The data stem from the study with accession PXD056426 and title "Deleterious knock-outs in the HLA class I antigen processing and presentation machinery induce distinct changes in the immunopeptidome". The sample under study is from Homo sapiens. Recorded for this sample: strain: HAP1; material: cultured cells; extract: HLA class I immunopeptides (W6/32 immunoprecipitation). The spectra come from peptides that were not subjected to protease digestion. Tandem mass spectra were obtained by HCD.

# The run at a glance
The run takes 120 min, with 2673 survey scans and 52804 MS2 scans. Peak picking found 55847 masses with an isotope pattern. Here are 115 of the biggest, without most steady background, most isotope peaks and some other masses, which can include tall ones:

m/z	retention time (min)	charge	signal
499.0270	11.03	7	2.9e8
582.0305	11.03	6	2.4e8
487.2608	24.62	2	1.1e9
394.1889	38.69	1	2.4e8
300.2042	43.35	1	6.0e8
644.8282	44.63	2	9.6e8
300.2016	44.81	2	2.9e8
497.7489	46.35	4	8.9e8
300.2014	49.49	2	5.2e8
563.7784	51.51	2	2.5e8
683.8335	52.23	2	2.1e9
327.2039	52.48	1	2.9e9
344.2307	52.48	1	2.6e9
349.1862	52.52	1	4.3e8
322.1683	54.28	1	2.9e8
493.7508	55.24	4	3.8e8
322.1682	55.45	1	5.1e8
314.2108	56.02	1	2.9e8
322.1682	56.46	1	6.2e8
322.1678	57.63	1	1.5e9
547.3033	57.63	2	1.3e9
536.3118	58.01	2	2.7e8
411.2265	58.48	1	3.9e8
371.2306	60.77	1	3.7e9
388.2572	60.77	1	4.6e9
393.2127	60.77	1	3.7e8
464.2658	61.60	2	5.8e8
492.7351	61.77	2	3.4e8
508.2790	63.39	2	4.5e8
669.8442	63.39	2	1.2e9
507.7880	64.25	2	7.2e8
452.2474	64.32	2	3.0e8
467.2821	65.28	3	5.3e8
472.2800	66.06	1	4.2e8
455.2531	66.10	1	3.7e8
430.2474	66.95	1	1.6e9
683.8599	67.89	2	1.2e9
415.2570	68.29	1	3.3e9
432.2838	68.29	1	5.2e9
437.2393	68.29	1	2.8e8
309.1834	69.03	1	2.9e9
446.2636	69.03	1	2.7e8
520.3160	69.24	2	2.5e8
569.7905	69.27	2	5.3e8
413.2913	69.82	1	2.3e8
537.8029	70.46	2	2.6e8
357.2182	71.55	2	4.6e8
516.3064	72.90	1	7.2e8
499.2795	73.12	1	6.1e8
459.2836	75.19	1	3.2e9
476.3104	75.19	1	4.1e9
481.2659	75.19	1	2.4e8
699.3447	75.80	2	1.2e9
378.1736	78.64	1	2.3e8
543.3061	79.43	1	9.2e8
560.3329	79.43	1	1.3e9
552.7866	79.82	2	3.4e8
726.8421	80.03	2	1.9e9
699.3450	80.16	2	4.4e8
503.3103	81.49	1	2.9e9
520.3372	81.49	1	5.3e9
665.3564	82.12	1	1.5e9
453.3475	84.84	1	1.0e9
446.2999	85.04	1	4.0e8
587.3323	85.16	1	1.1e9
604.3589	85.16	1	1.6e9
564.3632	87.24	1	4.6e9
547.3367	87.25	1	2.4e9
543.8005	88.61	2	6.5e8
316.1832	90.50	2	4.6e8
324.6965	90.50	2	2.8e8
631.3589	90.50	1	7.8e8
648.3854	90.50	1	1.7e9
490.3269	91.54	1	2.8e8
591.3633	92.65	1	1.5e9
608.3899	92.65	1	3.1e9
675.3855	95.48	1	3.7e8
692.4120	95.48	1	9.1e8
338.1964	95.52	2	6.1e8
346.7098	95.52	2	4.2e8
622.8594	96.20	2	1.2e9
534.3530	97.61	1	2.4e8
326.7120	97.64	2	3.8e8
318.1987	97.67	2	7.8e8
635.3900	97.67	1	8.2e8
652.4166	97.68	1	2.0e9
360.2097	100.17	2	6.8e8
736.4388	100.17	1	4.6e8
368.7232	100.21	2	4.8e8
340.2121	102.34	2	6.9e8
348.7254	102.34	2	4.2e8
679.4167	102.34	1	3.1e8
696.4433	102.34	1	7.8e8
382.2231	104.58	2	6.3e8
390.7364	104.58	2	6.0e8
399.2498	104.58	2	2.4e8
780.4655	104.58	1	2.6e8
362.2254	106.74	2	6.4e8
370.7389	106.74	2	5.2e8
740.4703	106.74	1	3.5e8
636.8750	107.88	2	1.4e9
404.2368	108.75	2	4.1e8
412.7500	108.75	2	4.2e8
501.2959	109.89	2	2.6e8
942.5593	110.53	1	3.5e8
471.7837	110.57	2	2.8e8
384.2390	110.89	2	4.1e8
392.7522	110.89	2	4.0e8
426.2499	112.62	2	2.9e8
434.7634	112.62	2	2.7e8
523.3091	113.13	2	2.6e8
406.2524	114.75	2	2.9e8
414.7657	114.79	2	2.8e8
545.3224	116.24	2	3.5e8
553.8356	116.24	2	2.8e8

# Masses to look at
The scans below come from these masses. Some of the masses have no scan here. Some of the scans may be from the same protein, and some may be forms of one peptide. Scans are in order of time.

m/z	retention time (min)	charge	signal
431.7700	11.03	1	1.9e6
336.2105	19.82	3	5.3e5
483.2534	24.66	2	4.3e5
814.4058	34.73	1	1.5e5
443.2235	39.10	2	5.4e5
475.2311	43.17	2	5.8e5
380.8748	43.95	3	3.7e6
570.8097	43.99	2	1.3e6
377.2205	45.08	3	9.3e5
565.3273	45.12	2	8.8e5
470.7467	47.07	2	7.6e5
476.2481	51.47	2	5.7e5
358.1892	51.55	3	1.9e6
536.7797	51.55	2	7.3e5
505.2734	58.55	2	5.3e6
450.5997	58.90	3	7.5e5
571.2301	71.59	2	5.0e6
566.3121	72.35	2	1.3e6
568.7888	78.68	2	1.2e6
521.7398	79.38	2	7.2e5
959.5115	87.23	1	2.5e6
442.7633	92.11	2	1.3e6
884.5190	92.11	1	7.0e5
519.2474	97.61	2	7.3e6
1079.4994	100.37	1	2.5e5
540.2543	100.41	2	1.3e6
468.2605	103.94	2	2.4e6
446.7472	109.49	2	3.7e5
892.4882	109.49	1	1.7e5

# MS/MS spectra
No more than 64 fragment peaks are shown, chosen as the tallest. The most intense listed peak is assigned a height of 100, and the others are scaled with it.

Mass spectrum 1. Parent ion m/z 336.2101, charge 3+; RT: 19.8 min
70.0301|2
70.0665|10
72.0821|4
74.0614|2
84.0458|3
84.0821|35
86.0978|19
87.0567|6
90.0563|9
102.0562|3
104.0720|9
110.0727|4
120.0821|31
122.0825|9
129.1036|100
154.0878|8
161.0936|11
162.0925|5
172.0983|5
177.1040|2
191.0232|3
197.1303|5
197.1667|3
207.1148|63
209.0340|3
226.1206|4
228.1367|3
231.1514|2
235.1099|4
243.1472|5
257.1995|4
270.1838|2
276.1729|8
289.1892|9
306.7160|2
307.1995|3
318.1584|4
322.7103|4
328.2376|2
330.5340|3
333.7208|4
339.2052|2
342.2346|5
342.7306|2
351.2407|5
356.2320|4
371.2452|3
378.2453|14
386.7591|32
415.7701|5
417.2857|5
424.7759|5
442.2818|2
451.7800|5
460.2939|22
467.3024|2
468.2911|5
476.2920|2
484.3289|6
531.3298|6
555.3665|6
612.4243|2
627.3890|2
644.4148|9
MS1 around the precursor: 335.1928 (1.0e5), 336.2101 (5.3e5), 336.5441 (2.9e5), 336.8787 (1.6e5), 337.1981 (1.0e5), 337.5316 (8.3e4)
Call: SFKLNKKAA
Posterior probability: 99%
Next best: none in contention
Source protein: Histone H1.2 (H1-2, P16403) (or a close relative)
Peak annotations: Imm-K-NH3 (84.08); Imm-L/I (86.10); Imm-N (87.06); y1+ (90.06); Imm-F (120.08); y2+ (161.09); a2+ (207.11); internal LN (228.14); b2+ (235.11); internal NK (243.15); internal KK (257.20); internal FK (276.17); y3+ (289.19); y8+++ (307.20); y6++ (322.71); internal KKA (328.24); prec-NH3+++ (330.53); internal KLN (356.23); internal NKK (371.25); y7-NH3++ (378.25); y7++ (386.76); y4+ (417.29); internal NKKA (442.28); y8-NH3++ (451.78); y8++ (460.29); b4+ (476.29); internal KLNK (484.33); y5+ (531.33); y6-NH3+ (627.39); y6+ (644.41)

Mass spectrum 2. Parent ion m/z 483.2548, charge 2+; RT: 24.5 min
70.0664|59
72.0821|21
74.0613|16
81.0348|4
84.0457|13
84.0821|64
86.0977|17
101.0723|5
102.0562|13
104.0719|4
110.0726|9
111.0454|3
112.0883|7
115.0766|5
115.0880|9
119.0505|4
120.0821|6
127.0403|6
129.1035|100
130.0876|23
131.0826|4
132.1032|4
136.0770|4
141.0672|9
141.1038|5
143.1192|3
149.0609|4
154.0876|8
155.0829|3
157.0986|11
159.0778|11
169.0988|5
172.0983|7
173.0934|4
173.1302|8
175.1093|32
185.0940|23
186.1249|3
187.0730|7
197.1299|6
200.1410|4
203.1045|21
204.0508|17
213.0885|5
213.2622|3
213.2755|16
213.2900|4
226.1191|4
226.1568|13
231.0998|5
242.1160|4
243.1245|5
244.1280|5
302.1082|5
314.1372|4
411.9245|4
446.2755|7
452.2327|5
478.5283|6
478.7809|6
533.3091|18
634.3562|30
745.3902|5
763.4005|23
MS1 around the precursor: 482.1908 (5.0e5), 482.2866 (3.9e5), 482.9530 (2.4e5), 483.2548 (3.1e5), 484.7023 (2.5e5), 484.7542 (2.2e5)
Call: TTETSGRTL
Posterior probability: 99%
Next best: none in contention
Source protein: POC1 centriolar protein homolog B (POC1B, Q8TC44)
Peak annotations: a1+ (74.06); Imm-E-H2O (84.05); Imm-L/I (86.10); Imm-E (102.06); Imm-R-NH3 (112.09); y1+ (132.10); a2+ (175.11); b2-H2O+ (185.09); b2+ (203.10); b3-H2O+ (314.14); y4+ (446.28); y5+ (533.31); y6+ (634.36); y7-H2O+ (745.39); y7+ (763.40)

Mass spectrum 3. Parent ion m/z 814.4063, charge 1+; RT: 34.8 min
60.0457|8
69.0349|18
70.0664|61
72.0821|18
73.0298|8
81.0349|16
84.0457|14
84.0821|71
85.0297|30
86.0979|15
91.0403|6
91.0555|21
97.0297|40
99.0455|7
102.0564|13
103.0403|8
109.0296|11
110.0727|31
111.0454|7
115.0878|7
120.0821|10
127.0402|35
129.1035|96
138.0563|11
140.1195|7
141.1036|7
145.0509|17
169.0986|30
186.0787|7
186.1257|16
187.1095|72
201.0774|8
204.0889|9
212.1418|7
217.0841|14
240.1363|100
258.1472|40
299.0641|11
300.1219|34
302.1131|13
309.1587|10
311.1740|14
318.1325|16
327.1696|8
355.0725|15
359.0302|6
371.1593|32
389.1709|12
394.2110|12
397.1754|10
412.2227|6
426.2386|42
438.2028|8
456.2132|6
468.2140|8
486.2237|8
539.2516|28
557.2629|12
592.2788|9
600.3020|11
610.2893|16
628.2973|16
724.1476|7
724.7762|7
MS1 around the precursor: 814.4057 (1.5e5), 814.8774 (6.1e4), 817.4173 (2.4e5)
Call: SETAPAAPA
Posterior probability: 99%
Next best: none in contention
Source protein: Histone H1.2 (H1-2, P16403) (or a close relative)
Peak annotations: a1+ (60.05); Imm-P (70.07); Imm-E-H2O (84.05); Imm-E (102.06); y2-H2O+ (169.10); y2+ (187.11); b2+ (217.08); y3-H2O+ (240.14); y3+ (258.15); y4-H2O+ (311.17); b3+ (318.13); b4-H2O+ (371.16); b4+ (389.17); y5+ (426.24); b5-H2O+ (468.21); b5+ (486.22); b6-H2O+ (539.25); b6+ (557.26); a7+ (600.30); b7-H2O+ (610.29); b7+ (628.30)

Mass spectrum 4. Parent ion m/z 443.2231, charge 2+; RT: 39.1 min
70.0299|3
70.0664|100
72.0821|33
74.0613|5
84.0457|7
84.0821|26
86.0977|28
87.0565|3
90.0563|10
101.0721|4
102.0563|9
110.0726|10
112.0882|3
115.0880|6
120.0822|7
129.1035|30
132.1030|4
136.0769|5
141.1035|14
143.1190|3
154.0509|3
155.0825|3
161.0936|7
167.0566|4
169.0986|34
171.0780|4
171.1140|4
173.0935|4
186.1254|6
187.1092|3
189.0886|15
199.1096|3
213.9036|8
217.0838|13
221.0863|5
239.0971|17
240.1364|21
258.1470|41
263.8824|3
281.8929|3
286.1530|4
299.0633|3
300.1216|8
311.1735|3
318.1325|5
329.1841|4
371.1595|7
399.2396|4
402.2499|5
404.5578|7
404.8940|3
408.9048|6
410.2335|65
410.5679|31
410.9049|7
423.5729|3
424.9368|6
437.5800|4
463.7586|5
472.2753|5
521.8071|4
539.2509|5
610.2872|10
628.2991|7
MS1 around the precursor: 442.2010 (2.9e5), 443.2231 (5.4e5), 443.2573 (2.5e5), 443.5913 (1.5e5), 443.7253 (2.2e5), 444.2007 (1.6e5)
Relative to scan 3, the neutral mass is about 71.03 Da heavier. The peaks in common include scan 3's b2+, b3+ and b7+. Shifted by that mass: scan 3's y2+ to 258.15 (y3+ here), y3+ to 329.18 (y4+ here).
Call: SETAPAAPAA
Posterior probability: 99%
Next best: none in contention
Source protein: Histone H1.2 (H1-2, P16403) (or a close relative)
Peak annotations: Imm-P (70.07); Imm-T (74.06); Imm-E-H2O (84.05); y1+ (90.06); Imm-E (102.06); y2+ (161.09); a2+ (189.09); b2+ (217.08); y3-H2O+ (240.14); y3+ (258.15); b3-H2O+ (300.12); y4-H2O+ (311.17); b3+ (318.13); y4+ (329.18); b4-H2O+ (371.16); b6-H2O+ (539.25); b7-H2O+ (610.29); b7+ (628.30)

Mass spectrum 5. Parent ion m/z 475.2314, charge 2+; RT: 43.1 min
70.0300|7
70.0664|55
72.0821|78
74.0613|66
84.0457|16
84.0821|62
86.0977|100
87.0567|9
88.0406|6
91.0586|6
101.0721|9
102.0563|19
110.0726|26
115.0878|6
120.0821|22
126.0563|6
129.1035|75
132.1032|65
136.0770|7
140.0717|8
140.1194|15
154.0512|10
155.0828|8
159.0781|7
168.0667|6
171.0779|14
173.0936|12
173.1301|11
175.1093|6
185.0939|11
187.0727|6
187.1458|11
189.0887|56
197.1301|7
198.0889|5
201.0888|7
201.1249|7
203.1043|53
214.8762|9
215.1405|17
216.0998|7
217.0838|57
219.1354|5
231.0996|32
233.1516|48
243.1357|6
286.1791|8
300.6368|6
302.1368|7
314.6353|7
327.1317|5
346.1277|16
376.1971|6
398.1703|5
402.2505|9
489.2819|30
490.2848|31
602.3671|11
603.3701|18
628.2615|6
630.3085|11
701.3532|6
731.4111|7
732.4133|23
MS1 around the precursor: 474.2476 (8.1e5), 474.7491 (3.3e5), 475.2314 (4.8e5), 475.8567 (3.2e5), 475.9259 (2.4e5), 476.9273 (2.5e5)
Call: TEAENTATL
Posterior probability: 99%
Next best: none in contention
Source protein: Phosphoenolpyruvate carboxykinase [GTP], mitochondrial (PCK2, Q16822)
Peak annotations: a1+ (74.06); Imm-E-H2O (84.05); Imm-L/I (86.10); Imm-N (87.06); Imm-E (102.06); y1+ (132.10); a2+ (203.10); y2-H2O+ (215.14); b2+ (231.10); y2+ (233.15); y3-H2O+ (286.18); b3+ (302.14); b6-H2O+ (628.26); y6-H2O+ (630.31); y7-H2O+ (701.35)

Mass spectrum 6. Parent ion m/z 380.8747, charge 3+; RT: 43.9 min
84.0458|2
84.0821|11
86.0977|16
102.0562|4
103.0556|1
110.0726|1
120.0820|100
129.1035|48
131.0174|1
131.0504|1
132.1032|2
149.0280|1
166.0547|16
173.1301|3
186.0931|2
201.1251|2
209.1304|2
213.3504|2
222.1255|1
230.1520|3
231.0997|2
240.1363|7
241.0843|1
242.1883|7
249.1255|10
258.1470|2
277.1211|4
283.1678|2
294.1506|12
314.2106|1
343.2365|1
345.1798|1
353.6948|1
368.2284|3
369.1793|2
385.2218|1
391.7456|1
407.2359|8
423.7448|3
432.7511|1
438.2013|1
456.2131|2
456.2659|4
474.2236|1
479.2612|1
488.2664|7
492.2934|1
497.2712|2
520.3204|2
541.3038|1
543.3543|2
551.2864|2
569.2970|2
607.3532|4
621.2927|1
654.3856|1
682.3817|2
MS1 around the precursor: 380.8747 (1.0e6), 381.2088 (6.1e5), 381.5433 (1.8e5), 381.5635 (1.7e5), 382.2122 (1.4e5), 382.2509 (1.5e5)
Call: FEEKSIIKM[Oxidation]
Posterior probability: 99%
Next best: none in contention
Source protein: Sterol carrier protein 2 (SCP2, P22307)
Peak annotations: Imm-E-H2O (84.05); Imm-K-NH3 (84.08); Imm-L/I (86.10); Imm-E (102.06); Imm-F (120.08); y1+ (166.05); internal SI-CO (173.13); internal SI (201.13); y2-CH4SO+ (230.15); internal EK-H2O (240.14); internal IK (242.19); a2+ (249.13); internal EK (258.15); b2+ (277.12); y2+ (294.15); internal SII (314.21); y3-CH4SO+ (343.24); internal EKS (345.18); y6++ (368.23); y3+ (407.24); y7-H2O++ (423.74); y7++ (432.75); internal EEKS (474.22); y8++ (497.27); y4+ (520.32); y5-CH4SO+ (543.35); y5+ (607.35); b5+ (621.29)

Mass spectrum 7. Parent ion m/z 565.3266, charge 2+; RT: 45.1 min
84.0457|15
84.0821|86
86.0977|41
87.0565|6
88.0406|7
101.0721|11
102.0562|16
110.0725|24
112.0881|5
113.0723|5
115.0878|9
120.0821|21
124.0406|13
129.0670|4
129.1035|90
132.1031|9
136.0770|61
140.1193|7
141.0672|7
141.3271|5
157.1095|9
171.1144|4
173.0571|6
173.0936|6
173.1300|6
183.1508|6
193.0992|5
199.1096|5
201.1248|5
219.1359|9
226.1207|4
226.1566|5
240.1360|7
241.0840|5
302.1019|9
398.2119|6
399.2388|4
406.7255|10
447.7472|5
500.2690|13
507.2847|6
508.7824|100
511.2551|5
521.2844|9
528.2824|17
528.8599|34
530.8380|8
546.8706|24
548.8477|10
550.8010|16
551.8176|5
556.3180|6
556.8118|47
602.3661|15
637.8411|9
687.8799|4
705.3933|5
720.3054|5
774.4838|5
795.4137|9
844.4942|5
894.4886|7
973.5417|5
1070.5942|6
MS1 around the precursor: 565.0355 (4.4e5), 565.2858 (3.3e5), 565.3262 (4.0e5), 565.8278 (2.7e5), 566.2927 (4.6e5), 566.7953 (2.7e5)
Call: RELEQRVSL
Posterior probability: 99%
Next best: none in contention
Source protein: Serine/threonine-protein kinase TAO1 (TAOK1, Q7L7X3)
Peak annotations: Imm-E-H2O (84.05); Imm-L/I (86.10); Imm-Q (101.07); Imm-E (102.06); Imm-R-NH3 (112.09); y1+ (132.10); y2-H2O+ (201.12); y2+ (219.14); b6-NH3++ (398.21); b3+ (399.24); b6++ (406.73); b7-NH3++ (447.75); b4-NH3+ (511.26); b4+ (528.28); prec-H2O++ (556.32); prec-NH3++ (556.81); y5+ (602.37); b6-NH3+ (795.41); y7+ (844.49); b7-NH3+ (894.49); y8+ (973.54)

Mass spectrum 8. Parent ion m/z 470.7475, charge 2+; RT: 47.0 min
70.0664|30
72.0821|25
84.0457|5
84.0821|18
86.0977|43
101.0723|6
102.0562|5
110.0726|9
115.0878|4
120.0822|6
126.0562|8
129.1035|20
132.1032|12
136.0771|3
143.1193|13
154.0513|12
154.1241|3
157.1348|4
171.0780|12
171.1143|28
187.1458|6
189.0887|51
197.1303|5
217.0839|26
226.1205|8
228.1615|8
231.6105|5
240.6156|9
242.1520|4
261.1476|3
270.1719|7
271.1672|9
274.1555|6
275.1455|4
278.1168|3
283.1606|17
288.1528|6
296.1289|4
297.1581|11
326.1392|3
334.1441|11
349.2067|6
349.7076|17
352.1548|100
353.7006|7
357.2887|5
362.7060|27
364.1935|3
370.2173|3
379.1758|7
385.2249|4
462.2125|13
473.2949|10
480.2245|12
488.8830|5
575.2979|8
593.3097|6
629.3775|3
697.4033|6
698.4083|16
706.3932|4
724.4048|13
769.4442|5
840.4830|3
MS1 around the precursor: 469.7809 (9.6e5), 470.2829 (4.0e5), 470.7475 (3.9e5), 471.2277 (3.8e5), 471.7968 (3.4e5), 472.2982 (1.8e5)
Call: SEPGSHTIL
Posterior probability: 90%
Next best: none in contention
Source protein: Pleckstrin homology domain-containing family A member 2 (PLEKHA2, Q9HB19)
Peak annotations: Imm-P (70.07); Imm-E-H2O (84.05); Imm-L/I (86.10); Imm-E (102.06); Imm-H (110.07); y1+ (132.10); a2+ (189.09); b2+ (217.08); y4++ (242.15); b3-H2O+ (296.13); y7-H2O++ (353.70); y7++ (362.71); internal PGSH (379.18); internal PGSHT (480.22); internal PGSHTI (593.31); y7-H2O+ (706.39); y7+ (724.40)

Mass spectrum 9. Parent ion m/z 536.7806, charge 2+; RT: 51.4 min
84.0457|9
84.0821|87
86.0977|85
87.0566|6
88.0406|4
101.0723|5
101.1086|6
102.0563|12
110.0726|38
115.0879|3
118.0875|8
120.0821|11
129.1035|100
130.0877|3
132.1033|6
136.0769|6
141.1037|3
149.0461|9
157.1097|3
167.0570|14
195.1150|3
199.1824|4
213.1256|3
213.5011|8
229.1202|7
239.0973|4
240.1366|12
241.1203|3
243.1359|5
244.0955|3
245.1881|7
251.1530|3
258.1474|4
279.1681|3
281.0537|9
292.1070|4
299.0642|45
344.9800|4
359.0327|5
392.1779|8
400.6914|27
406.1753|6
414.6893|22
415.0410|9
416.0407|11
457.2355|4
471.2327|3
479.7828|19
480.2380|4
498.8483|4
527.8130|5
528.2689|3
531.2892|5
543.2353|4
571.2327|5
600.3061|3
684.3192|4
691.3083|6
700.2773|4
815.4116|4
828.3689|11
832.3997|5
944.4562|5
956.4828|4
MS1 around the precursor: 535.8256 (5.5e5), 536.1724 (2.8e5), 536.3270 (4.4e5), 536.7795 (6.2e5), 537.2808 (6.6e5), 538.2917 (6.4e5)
Call: KEFDNGHLL
Posterior probability: 99%
Next best: none in contention
Source protein: E3 SUMO-protein ligase ZNF451 (ZNF451, Q9Y4E5)
Peak annotations: Imm-E-H2O (84.05); Imm-K-NH3 (84.08); Imm-L/I (86.10); Imm-N (87.06); Imm-D (88.04); a1+ (101.11); Imm-E (102.06); Imm-H (110.07); Imm-F (120.08); y1+ (132.10); b2-H2O+ (240.14); b2-NH3+ (241.12); y2+ (245.19); b2+ (258.15); b7-NH3++ (406.18); b7++ (414.69); b8++ (471.23); prec-NH3++ (528.27); b6+ (691.31); y7+ (815.41); b7+ (828.37); y8+ (944.46)

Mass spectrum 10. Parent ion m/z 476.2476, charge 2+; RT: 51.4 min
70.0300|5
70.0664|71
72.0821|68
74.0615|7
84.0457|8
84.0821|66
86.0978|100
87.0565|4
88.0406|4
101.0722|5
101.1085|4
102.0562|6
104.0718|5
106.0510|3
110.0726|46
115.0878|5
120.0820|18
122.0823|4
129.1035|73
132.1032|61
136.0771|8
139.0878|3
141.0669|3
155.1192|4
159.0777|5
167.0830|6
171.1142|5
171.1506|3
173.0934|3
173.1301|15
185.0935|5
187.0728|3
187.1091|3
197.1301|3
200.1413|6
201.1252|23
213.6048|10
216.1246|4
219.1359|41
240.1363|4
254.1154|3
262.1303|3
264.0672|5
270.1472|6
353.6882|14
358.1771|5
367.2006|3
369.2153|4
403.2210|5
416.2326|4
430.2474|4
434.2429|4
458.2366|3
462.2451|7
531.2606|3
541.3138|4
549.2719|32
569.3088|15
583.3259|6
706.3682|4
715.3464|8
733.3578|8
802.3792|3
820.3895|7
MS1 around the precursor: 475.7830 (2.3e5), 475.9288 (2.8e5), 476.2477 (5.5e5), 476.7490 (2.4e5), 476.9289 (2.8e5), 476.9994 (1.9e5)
Call: KAFSDPSSL
Posterior probability: 99%
Next best: none in contention
Source protein: Zinc finger protein 558 (ZNF558, Q96NG5)
Peak annotations: Imm-P (70.07); Imm-K-NH3 (84.08); Imm-L/I (86.10); Imm-D (88.04); a1+ (101.11); Imm-F (120.08); y1+ (132.10); internal PS-H2O (167.08); internal PS (185.09); b2+ (200.14); y2-H2O+ (201.13); y2+ (219.14); b7-H2O++ (358.18); y4+ (403.22); b4-H2O+ (416.23); b4+ (434.24); b5-H2O+ (531.26); b5+ (549.27); b7-H2O+ (715.35); b7+ (733.36); b8-H2O+ (802.38); b8+ (820.39)

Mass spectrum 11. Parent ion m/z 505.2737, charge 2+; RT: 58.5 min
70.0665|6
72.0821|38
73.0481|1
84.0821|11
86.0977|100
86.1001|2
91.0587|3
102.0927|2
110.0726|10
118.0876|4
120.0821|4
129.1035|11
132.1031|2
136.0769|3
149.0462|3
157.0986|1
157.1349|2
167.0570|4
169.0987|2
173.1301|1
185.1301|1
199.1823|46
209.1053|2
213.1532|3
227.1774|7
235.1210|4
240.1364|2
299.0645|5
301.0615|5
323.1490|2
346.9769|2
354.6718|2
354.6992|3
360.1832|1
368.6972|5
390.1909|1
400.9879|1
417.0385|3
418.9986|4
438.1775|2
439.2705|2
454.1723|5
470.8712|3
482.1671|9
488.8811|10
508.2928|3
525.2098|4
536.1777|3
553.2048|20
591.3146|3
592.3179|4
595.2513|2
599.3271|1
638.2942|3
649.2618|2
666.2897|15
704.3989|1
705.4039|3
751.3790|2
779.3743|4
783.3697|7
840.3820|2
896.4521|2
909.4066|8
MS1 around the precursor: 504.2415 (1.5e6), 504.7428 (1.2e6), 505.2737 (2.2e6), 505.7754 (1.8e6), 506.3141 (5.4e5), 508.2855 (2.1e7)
Call: IIDDNHAIV
Posterior probability: 99%
Next best: none in contention
Source protein: 26S proteasome regulatory subunit 4 (PSMC1, P62191)
Peak annotations: Imm-V (72.08); Imm-L/I (86.10); Imm-H (110.07); y1+ (118.09); internal AI-CO (157.13); internal AI (185.13); a2+ (199.18); internal HA (209.11); b2+ (227.18); internal NHA (323.15); b6++ (354.67); b7++ (390.19); internal DNHA (438.18); y4+ (439.27); internal DDNH (482.17); a7+ (751.38); b7+ (779.37); y7+ (783.37); y8+ (896.45)

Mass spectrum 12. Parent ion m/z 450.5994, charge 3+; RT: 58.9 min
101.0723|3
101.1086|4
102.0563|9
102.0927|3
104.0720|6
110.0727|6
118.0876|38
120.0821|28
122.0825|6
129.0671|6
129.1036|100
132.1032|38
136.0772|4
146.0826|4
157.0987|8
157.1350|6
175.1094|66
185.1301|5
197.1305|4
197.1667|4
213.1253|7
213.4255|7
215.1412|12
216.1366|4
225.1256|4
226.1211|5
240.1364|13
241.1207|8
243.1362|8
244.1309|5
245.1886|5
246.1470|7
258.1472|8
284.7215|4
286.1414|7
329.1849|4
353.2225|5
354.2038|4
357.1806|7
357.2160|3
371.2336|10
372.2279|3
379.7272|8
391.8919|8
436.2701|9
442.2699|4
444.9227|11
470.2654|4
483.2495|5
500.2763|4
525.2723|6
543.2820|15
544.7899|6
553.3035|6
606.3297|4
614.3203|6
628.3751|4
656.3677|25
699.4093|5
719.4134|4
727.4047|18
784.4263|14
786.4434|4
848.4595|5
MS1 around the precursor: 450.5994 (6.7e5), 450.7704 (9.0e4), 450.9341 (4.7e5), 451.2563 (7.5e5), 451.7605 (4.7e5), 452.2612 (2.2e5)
Call: KELEFSKDKIL
Posterior probability: 99%
Next best: none in contention
Source protein: ATP-dependent zinc metalloprotease YME1L1 (YME1L1, Q96TA2)
Peak annotations: a1+ (101.11); Imm-E (102.06); Imm-F (120.08); y1+ (132.10); b2-H2O+ (240.14); b2-NH3+ (241.12); y2+ (245.19); b2+ (258.15); b3-H2O+ (353.22); b3-NH3+ (354.20); internal DKI (357.22); b3+ (371.23); internal KDK (372.23); prec-NH3+++ (444.92); b4-NH3+ (483.25); b4+ (500.28); b9-NH3++ (544.79); b9++ (553.30)

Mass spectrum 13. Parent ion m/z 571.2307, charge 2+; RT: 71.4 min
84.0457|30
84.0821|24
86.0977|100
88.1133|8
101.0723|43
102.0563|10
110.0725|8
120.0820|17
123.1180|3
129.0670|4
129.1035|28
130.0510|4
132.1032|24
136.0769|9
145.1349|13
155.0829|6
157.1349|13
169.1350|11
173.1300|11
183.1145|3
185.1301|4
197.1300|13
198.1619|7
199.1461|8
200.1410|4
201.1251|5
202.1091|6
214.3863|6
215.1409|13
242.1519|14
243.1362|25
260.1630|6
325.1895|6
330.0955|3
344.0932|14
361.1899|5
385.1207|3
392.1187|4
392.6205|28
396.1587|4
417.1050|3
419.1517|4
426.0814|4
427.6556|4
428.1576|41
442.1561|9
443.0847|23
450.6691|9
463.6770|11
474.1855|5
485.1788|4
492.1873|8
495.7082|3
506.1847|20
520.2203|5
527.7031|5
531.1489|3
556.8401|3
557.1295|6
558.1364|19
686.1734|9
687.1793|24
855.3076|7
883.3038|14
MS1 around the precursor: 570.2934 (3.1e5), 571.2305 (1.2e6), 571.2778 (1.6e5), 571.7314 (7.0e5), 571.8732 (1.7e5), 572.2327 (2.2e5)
Call: unidentified

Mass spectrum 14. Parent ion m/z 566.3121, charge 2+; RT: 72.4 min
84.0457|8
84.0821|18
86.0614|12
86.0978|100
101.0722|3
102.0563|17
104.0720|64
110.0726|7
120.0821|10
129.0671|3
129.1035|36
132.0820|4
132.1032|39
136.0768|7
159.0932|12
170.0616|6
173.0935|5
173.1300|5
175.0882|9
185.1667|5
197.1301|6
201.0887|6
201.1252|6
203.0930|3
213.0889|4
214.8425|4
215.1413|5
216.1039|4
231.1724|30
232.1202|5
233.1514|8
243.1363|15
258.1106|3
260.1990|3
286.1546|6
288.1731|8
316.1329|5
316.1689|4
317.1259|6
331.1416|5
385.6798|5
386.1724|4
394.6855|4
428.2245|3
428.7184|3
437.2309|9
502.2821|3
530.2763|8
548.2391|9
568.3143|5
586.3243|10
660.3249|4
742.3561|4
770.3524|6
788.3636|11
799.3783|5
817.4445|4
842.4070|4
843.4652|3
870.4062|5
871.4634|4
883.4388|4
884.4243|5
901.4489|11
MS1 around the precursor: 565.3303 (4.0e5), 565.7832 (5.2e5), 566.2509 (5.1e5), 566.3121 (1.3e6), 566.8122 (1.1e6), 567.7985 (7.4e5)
Call: WEKQESIVL
Posterior probability: 99%
Next best: none in contention
Source protein: SWI/SNF-related matrix-associated actin-dependent regulator of chromatin subfamily A containing DEAD/H box 1 (SMARCAD1, Q9H4L7)
Peak annotations: Imm-E-H2O (84.05); Imm-K-NH3 (84.08); Imm-L/I (86.10); Imm-Q (101.07); Imm-E (102.06); y1+ (132.10); Imm-W (159.09); y2+ (231.17); b2+ (316.13); b6-H2O++ (385.68); b6-NH3++ (386.17); b6++ (394.69); b6-H2O+ (770.35); b6+ (788.36); b7-H2O+ (883.44); b7-NH3+ (884.42); b7+ (901.45)

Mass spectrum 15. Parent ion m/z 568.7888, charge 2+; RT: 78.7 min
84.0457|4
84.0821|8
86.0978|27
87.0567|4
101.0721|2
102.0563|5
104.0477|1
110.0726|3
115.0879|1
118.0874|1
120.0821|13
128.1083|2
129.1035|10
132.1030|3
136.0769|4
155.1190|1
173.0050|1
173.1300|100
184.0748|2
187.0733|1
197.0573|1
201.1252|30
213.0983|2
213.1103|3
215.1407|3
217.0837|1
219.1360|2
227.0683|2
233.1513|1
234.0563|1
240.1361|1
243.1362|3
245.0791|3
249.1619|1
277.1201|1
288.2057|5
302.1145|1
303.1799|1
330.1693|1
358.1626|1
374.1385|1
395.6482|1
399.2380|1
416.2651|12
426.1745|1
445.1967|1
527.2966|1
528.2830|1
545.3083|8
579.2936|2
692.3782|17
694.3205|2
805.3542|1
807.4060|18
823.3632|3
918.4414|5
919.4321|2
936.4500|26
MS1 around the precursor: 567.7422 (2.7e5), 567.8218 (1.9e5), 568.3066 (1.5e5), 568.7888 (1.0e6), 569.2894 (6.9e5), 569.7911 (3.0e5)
Call: SLEDFEQRL
Posterior probability: 99%
Next best: none in contention
Source protein: Nuclear distribution protein nudE-like 1 (NDEL1, Q9GZM8) (or a close relative)
Peak annotations: Imm-E-H2O (84.05); Imm-L/I (86.10); Imm-Q (101.07); Imm-E (102.06); Imm-F (120.08); y1+ (132.10); a2+ (173.13); b2+ (201.13); internal LE-CO (215.14); internal ED-CO (217.08); internal ED-H2O (227.07); internal LE (243.14); internal ED (245.08); internal FE (277.12); y2+ (288.21); b3+ (330.17); internal LED (358.16); y3-NH3+ (399.24); y3+ (416.27); b4+ (445.20); y4-H2O+ (527.30); y4-NH3+ (528.28); y4+ (545.31); y5+ (692.38); y6+ (807.41); y7-H2O+ (918.44); y7-NH3+ (919.43); y7+ (936.45)

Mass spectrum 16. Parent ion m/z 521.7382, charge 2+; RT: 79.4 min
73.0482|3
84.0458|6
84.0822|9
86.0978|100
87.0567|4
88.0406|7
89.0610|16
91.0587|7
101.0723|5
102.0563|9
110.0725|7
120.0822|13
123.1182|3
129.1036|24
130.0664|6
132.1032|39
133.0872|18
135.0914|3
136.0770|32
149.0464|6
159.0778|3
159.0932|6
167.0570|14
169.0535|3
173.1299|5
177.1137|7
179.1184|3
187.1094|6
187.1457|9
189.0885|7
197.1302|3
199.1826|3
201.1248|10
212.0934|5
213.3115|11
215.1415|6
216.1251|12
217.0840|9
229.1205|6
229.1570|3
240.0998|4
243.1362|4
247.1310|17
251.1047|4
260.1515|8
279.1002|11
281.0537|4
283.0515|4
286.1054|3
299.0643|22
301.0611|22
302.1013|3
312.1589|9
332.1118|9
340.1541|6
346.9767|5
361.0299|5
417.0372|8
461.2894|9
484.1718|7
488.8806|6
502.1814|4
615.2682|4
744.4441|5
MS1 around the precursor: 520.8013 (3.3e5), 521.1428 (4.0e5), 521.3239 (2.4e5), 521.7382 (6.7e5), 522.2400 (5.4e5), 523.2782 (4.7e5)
Call: SEDSTIYDL
Posterior probability: 98%
Next best: none in contention
Source protein: Rho guanine nucleotide exchange factor 10 (ARHGEF10, O15013)
Peak annotations: Imm-E-H2O (84.05); Imm-L/I (86.10); Imm-D (88.04); Imm-E (102.06); y1+ (132.10); Imm-Y (136.08); a2+ (189.09); b2+ (217.08); y2-H2O+ (229.12); y2+ (247.13); b3+ (332.11); b5-H2O+ (502.18); b6-H2O+ (615.27)

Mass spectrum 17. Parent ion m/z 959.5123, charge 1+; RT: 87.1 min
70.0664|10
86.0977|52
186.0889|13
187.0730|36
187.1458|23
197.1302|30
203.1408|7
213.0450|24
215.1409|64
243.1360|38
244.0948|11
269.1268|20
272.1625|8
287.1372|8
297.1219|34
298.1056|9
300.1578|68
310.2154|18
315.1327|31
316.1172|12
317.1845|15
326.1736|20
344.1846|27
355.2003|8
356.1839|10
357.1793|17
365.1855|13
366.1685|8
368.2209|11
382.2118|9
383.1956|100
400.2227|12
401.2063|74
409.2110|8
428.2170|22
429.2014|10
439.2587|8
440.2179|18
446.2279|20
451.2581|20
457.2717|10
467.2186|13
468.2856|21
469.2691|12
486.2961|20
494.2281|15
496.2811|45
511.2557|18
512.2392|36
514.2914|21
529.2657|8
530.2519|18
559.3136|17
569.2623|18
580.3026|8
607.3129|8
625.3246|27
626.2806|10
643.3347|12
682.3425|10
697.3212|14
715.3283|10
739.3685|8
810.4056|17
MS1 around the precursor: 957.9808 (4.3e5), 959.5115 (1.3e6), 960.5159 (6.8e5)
Call: GELTLEGGAL
Posterior probability: 99%
Next best: none in contention
Source protein: DNA replication licensing factor MCM7 (MCM7, P33993)
Peak annotations: Imm-L/I (86.10); internal GGA (186.09); b2+ (187.07); y2+ (203.14); internal EGG (244.09); a3+ (272.16); b3+ (300.16); internal EGGA (315.13); y4+ (317.18); internal ELT-H2O (326.17); internal ELT (344.18); internal LEGG (357.18); b4+ (401.21); y5-H2O+ (428.22); y5+ (446.23); internal ELTL (457.27); a5+ (486.30); b5-H2O+ (496.28); b5+ (514.29); y6+ (559.31); b6-H2O+ (625.32); b6+ (643.33); b7-H2O+ (682.34); b8-H2O+ (739.37); b9-H2O+ (810.41)

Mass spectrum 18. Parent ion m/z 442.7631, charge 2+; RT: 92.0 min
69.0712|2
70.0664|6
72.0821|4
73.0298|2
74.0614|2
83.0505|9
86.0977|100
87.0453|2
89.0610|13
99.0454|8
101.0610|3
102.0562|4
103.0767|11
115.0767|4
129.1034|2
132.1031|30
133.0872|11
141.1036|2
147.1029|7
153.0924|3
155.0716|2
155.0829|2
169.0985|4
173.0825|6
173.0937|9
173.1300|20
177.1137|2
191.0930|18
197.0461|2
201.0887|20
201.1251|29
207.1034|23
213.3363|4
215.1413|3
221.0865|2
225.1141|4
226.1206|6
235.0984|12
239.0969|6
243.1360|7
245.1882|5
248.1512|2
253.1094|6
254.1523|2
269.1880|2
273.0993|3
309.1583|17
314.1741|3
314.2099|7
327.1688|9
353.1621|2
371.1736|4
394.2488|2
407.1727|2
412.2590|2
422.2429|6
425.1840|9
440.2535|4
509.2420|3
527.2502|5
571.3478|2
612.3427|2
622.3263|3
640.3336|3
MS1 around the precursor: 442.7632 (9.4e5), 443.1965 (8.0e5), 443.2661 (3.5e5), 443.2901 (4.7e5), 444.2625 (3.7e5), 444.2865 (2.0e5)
Call: AEIPAGTIL
Posterior probability: 98%
Next best: none in contention
Source protein: Ribonucleases P/MRP protein subunit POP1 (POP1, Q99575)
Peak annotations: Imm-P (70.07); Imm-T (74.06); Imm-L/I (86.10); Imm-E (102.06); y1+ (132.10); a2+ (173.09); b2+ (201.09); internal PAG (226.12); y2+ (245.19); b3+ (314.17); internal PAGT (327.17); internal PAGTI (440.25); y6+ (571.35); a7+ (612.34); b7-H2O+ (622.33); b7+ (640.33)

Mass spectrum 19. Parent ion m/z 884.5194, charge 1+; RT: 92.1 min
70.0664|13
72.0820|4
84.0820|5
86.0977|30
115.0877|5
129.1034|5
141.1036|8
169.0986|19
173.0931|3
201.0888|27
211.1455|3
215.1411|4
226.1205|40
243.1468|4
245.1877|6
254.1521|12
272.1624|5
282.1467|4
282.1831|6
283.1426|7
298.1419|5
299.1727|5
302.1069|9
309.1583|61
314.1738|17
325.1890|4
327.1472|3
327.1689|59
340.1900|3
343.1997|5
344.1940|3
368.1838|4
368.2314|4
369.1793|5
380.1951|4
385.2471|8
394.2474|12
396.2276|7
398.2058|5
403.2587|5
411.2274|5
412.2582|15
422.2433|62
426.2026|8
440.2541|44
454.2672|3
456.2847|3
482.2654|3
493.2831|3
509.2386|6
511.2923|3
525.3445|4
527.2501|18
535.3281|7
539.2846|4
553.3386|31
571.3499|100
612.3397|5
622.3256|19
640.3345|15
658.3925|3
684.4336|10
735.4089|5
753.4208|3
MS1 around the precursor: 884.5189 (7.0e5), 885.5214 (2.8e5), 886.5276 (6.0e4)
The same neutral mass as scan 18, at another charge and at about the same time. Shared peaks include that scan's b2+, b3+, b7+, y2+ and y6+.
Call: AEIPAGTIL
Posterior probability: 99%
Next best: none in contention
Source protein: Ribonucleases P/MRP protein subunit POP1 (POP1, Q99575)
Peak annotations: Imm-P (70.07); Imm-L/I (86.10); a2+ (173.09); b2+ (201.09); internal PAG (226.12); y2+ (245.19); internal GTI-H2O (254.15); internal GTI (272.16); internal IPA (282.18); b3+ (314.17); internal PAGT (327.17); internal EIP (340.19); internal AGTI (343.20); y4-H2O+ (385.25); y4+ (403.26); b4+ (411.23); internal PAGTI (440.25); a5+ (454.27); y5-H2O+ (456.28); b5+ (482.27); a6+ (511.29); b6+ (539.28); y6-H2O+ (553.34); y6+ (571.35); a7+ (612.34); b7-H2O+ (622.33); b7+ (640.33); y7+ (684.43); b8-H2O+ (735.41); b8+ (753.42)

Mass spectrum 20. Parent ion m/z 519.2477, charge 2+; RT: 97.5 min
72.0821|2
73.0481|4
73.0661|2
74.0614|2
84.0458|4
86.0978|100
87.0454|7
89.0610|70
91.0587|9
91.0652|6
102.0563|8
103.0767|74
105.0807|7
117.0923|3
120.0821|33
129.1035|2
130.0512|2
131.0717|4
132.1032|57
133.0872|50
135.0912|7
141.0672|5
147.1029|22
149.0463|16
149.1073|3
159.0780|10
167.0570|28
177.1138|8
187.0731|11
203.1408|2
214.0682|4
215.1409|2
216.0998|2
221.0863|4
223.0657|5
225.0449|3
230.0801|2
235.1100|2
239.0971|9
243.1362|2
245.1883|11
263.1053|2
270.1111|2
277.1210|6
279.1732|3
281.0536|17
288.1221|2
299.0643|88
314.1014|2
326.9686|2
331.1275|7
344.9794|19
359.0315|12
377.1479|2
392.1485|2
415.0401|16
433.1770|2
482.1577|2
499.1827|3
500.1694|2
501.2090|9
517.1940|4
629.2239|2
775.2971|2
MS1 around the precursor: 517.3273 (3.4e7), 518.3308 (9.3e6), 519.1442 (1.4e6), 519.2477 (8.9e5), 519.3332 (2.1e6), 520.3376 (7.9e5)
Call: GETNDFELL
Posterior probability: 99%
Next best: none in contention
Source protein: RNA polymerase I-specific transcription initiation factor RRN3 (RRN3, Q9NYV6) (or a close relative)
Peak annotations: Imm-T (74.06); Imm-E-H2O (84.05); Imm-L/I (86.10); Imm-E (102.06); Imm-F (120.08); y1+ (132.10); a2+ (159.08); b2+ (187.07); y2+ (245.19); b3-H2O+ (270.11); b3+ (288.12); internal TND (331.13); internal NDF (377.15); internal DFE (392.15); b5-H2O+ (499.18); b5-NH3+ (500.17); b5+ (517.19); b7-H2O+ (775.30)

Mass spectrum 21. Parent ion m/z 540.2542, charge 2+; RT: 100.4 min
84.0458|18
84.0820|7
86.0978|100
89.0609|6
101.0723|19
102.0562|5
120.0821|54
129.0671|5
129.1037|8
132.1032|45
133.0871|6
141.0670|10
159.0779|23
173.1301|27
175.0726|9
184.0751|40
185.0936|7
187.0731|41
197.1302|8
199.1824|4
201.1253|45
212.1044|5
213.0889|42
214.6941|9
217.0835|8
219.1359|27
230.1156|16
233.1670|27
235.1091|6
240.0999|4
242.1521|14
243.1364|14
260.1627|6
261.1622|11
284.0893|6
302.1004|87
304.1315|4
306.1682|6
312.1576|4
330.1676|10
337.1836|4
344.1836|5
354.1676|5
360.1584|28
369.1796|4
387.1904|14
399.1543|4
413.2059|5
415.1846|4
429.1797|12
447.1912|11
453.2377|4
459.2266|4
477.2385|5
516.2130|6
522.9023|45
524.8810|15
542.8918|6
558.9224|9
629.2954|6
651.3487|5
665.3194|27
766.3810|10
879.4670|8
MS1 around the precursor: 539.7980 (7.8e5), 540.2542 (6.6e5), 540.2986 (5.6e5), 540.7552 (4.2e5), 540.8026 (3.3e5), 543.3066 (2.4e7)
Call: GEDIPDFSSL
Posterior probability: 99%
Next best: none in contention
Source protein: Nuclear distribution protein nudE-like 1 (NDEL1, Q9GZM8)
Peak annotations: Imm-E-H2O (84.05); Imm-L/I (86.10); Imm-E (102.06); Imm-F (120.08); y1+ (132.10); a2+ (159.08); internal SS (175.07); internal PD-CO (185.09); b2+ (187.07); y2-H2O+ (201.13); internal PD (213.09); y2+ (219.14); internal FS (235.11); b3-H2O+ (284.09); b3+ (302.10); y3+ (306.17); internal PDF (360.16); a4+ (387.19); b4+ (415.18); internal PDFS (447.19); y4+ (453.24); y6+ (665.32)

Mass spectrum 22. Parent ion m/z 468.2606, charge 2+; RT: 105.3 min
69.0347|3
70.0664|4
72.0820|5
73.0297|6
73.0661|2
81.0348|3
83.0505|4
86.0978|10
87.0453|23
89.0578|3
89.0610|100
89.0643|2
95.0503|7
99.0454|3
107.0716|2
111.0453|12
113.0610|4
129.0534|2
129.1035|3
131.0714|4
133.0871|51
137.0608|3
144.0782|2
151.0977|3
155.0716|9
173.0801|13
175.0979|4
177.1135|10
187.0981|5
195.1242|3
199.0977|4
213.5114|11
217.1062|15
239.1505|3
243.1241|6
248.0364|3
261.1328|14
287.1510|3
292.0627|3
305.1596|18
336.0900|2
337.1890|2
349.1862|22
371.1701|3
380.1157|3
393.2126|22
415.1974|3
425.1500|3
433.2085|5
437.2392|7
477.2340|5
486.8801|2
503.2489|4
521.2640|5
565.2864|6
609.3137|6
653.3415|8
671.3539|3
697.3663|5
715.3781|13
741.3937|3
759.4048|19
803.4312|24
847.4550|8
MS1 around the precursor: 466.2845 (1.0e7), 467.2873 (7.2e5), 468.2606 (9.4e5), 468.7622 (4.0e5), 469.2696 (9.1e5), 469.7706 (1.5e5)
Call: no reliable match

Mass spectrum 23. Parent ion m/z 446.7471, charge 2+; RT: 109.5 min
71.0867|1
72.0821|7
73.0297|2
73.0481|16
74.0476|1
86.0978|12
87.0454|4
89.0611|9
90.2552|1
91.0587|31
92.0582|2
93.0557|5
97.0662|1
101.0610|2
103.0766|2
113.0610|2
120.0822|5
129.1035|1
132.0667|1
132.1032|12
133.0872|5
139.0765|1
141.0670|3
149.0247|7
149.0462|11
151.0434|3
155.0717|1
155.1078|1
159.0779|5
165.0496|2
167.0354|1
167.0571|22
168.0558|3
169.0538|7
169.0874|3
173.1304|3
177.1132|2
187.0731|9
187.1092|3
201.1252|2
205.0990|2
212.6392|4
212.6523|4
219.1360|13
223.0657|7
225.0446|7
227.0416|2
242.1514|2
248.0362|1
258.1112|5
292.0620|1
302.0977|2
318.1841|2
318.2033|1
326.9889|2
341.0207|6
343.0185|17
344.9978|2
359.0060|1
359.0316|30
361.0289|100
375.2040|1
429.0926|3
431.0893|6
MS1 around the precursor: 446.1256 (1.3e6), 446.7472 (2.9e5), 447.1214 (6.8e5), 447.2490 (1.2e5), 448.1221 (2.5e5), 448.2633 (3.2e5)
Call: GEALGFVSL
Posterior probability: 99%
Next best: none in contention
Source protein: Ribonucleases P/MRP protein subunit POP1 (POP1, Q99575)
Peak annotations: Imm-V (72.08); Imm-L/I (86.10); Imm-F (120.08); y1+ (132.10); a2+ (159.08); b2+ (187.07); y2-H2O+ (201.13); y2+ (219.14); b3+ (258.11); y3+ (318.20)

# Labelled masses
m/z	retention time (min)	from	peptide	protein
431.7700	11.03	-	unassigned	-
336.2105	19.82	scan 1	SFKLNKKAA	H1-2 (or a close relative)
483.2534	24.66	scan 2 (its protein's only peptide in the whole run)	TTETSGRTL	POC1B (rests on one peptide)
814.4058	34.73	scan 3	SETAPAAPA	H1-2 (or a close relative)
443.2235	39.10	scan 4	SETAPAAPAA	H1-2 (or a close relative)
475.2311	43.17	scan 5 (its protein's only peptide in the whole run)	TEAENTATL	PCK2 (rests on one peptide)
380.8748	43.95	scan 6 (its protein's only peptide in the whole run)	FEEKSIIKM[Oxidation]	SCP2 (rests on one peptide)
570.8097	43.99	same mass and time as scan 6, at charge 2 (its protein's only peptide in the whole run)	FEEKSIIKM[Oxidation]	SCP2 (rests on one peptide)
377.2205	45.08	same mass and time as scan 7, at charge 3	RELEQRVSL	TAOK1
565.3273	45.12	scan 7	RELEQRVSL	TAOK1
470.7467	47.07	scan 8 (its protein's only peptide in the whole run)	SEPGSHTIL	PLEKHA2 (rests on one peptide)
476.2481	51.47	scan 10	KAFSDPSSL	ZNF558
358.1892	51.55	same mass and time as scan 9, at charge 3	KEFDNGHLL	ZNF451
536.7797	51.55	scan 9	KEFDNGHLL	ZNF451
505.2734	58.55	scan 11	IIDDNHAIV	PSMC1
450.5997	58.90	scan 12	KELEFSKDKIL	YME1L1
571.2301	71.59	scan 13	unassigned	-
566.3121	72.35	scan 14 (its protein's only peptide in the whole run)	WEKQESIVL	SMARCAD1 (rests on one peptide)
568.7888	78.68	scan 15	SLEDFEQRL	NDEL1 (or a close relative)
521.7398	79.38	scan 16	SEDSTIYDL	ARHGEF10
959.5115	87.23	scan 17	GELTLEGGAL	MCM7
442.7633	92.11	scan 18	AEIPAGTIL	POP1
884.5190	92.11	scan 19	AEIPAGTIL	POP1
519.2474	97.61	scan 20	GETNDFELL	RRN3 (or a close relative)
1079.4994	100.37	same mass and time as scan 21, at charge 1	GEDIPDFSSL	NDEL1
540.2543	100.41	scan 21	GEDIPDFSSL	NDEL1
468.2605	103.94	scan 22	unassigned	-
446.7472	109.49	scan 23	GEALGFVSL	POP1
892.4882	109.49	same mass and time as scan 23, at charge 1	GEALGFVSL	POP1

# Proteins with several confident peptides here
- Scans 1, 3 and 4: 3 peptides of Histone H1.2 (H1-2, P16403). These scans cover residues 2-11 and 104-112 of its 213 residues. Each could also come from a close relative.
- Scans 15 and 21: 2 peptides of Nuclear distribution protein nudE-like 1 (NDEL1, Q9GZM8). These scans cover residues 3-12 and 135-143 of its 345 residues. 1 of the peptides could also come from a close relative.
- Scans 18, 19 and 23: 2 peptides of Ribonucleases P/MRP protein subunit POP1 (POP1, Q99575). These scans cover residues 497-505 and 979-987 of its 1024 residues.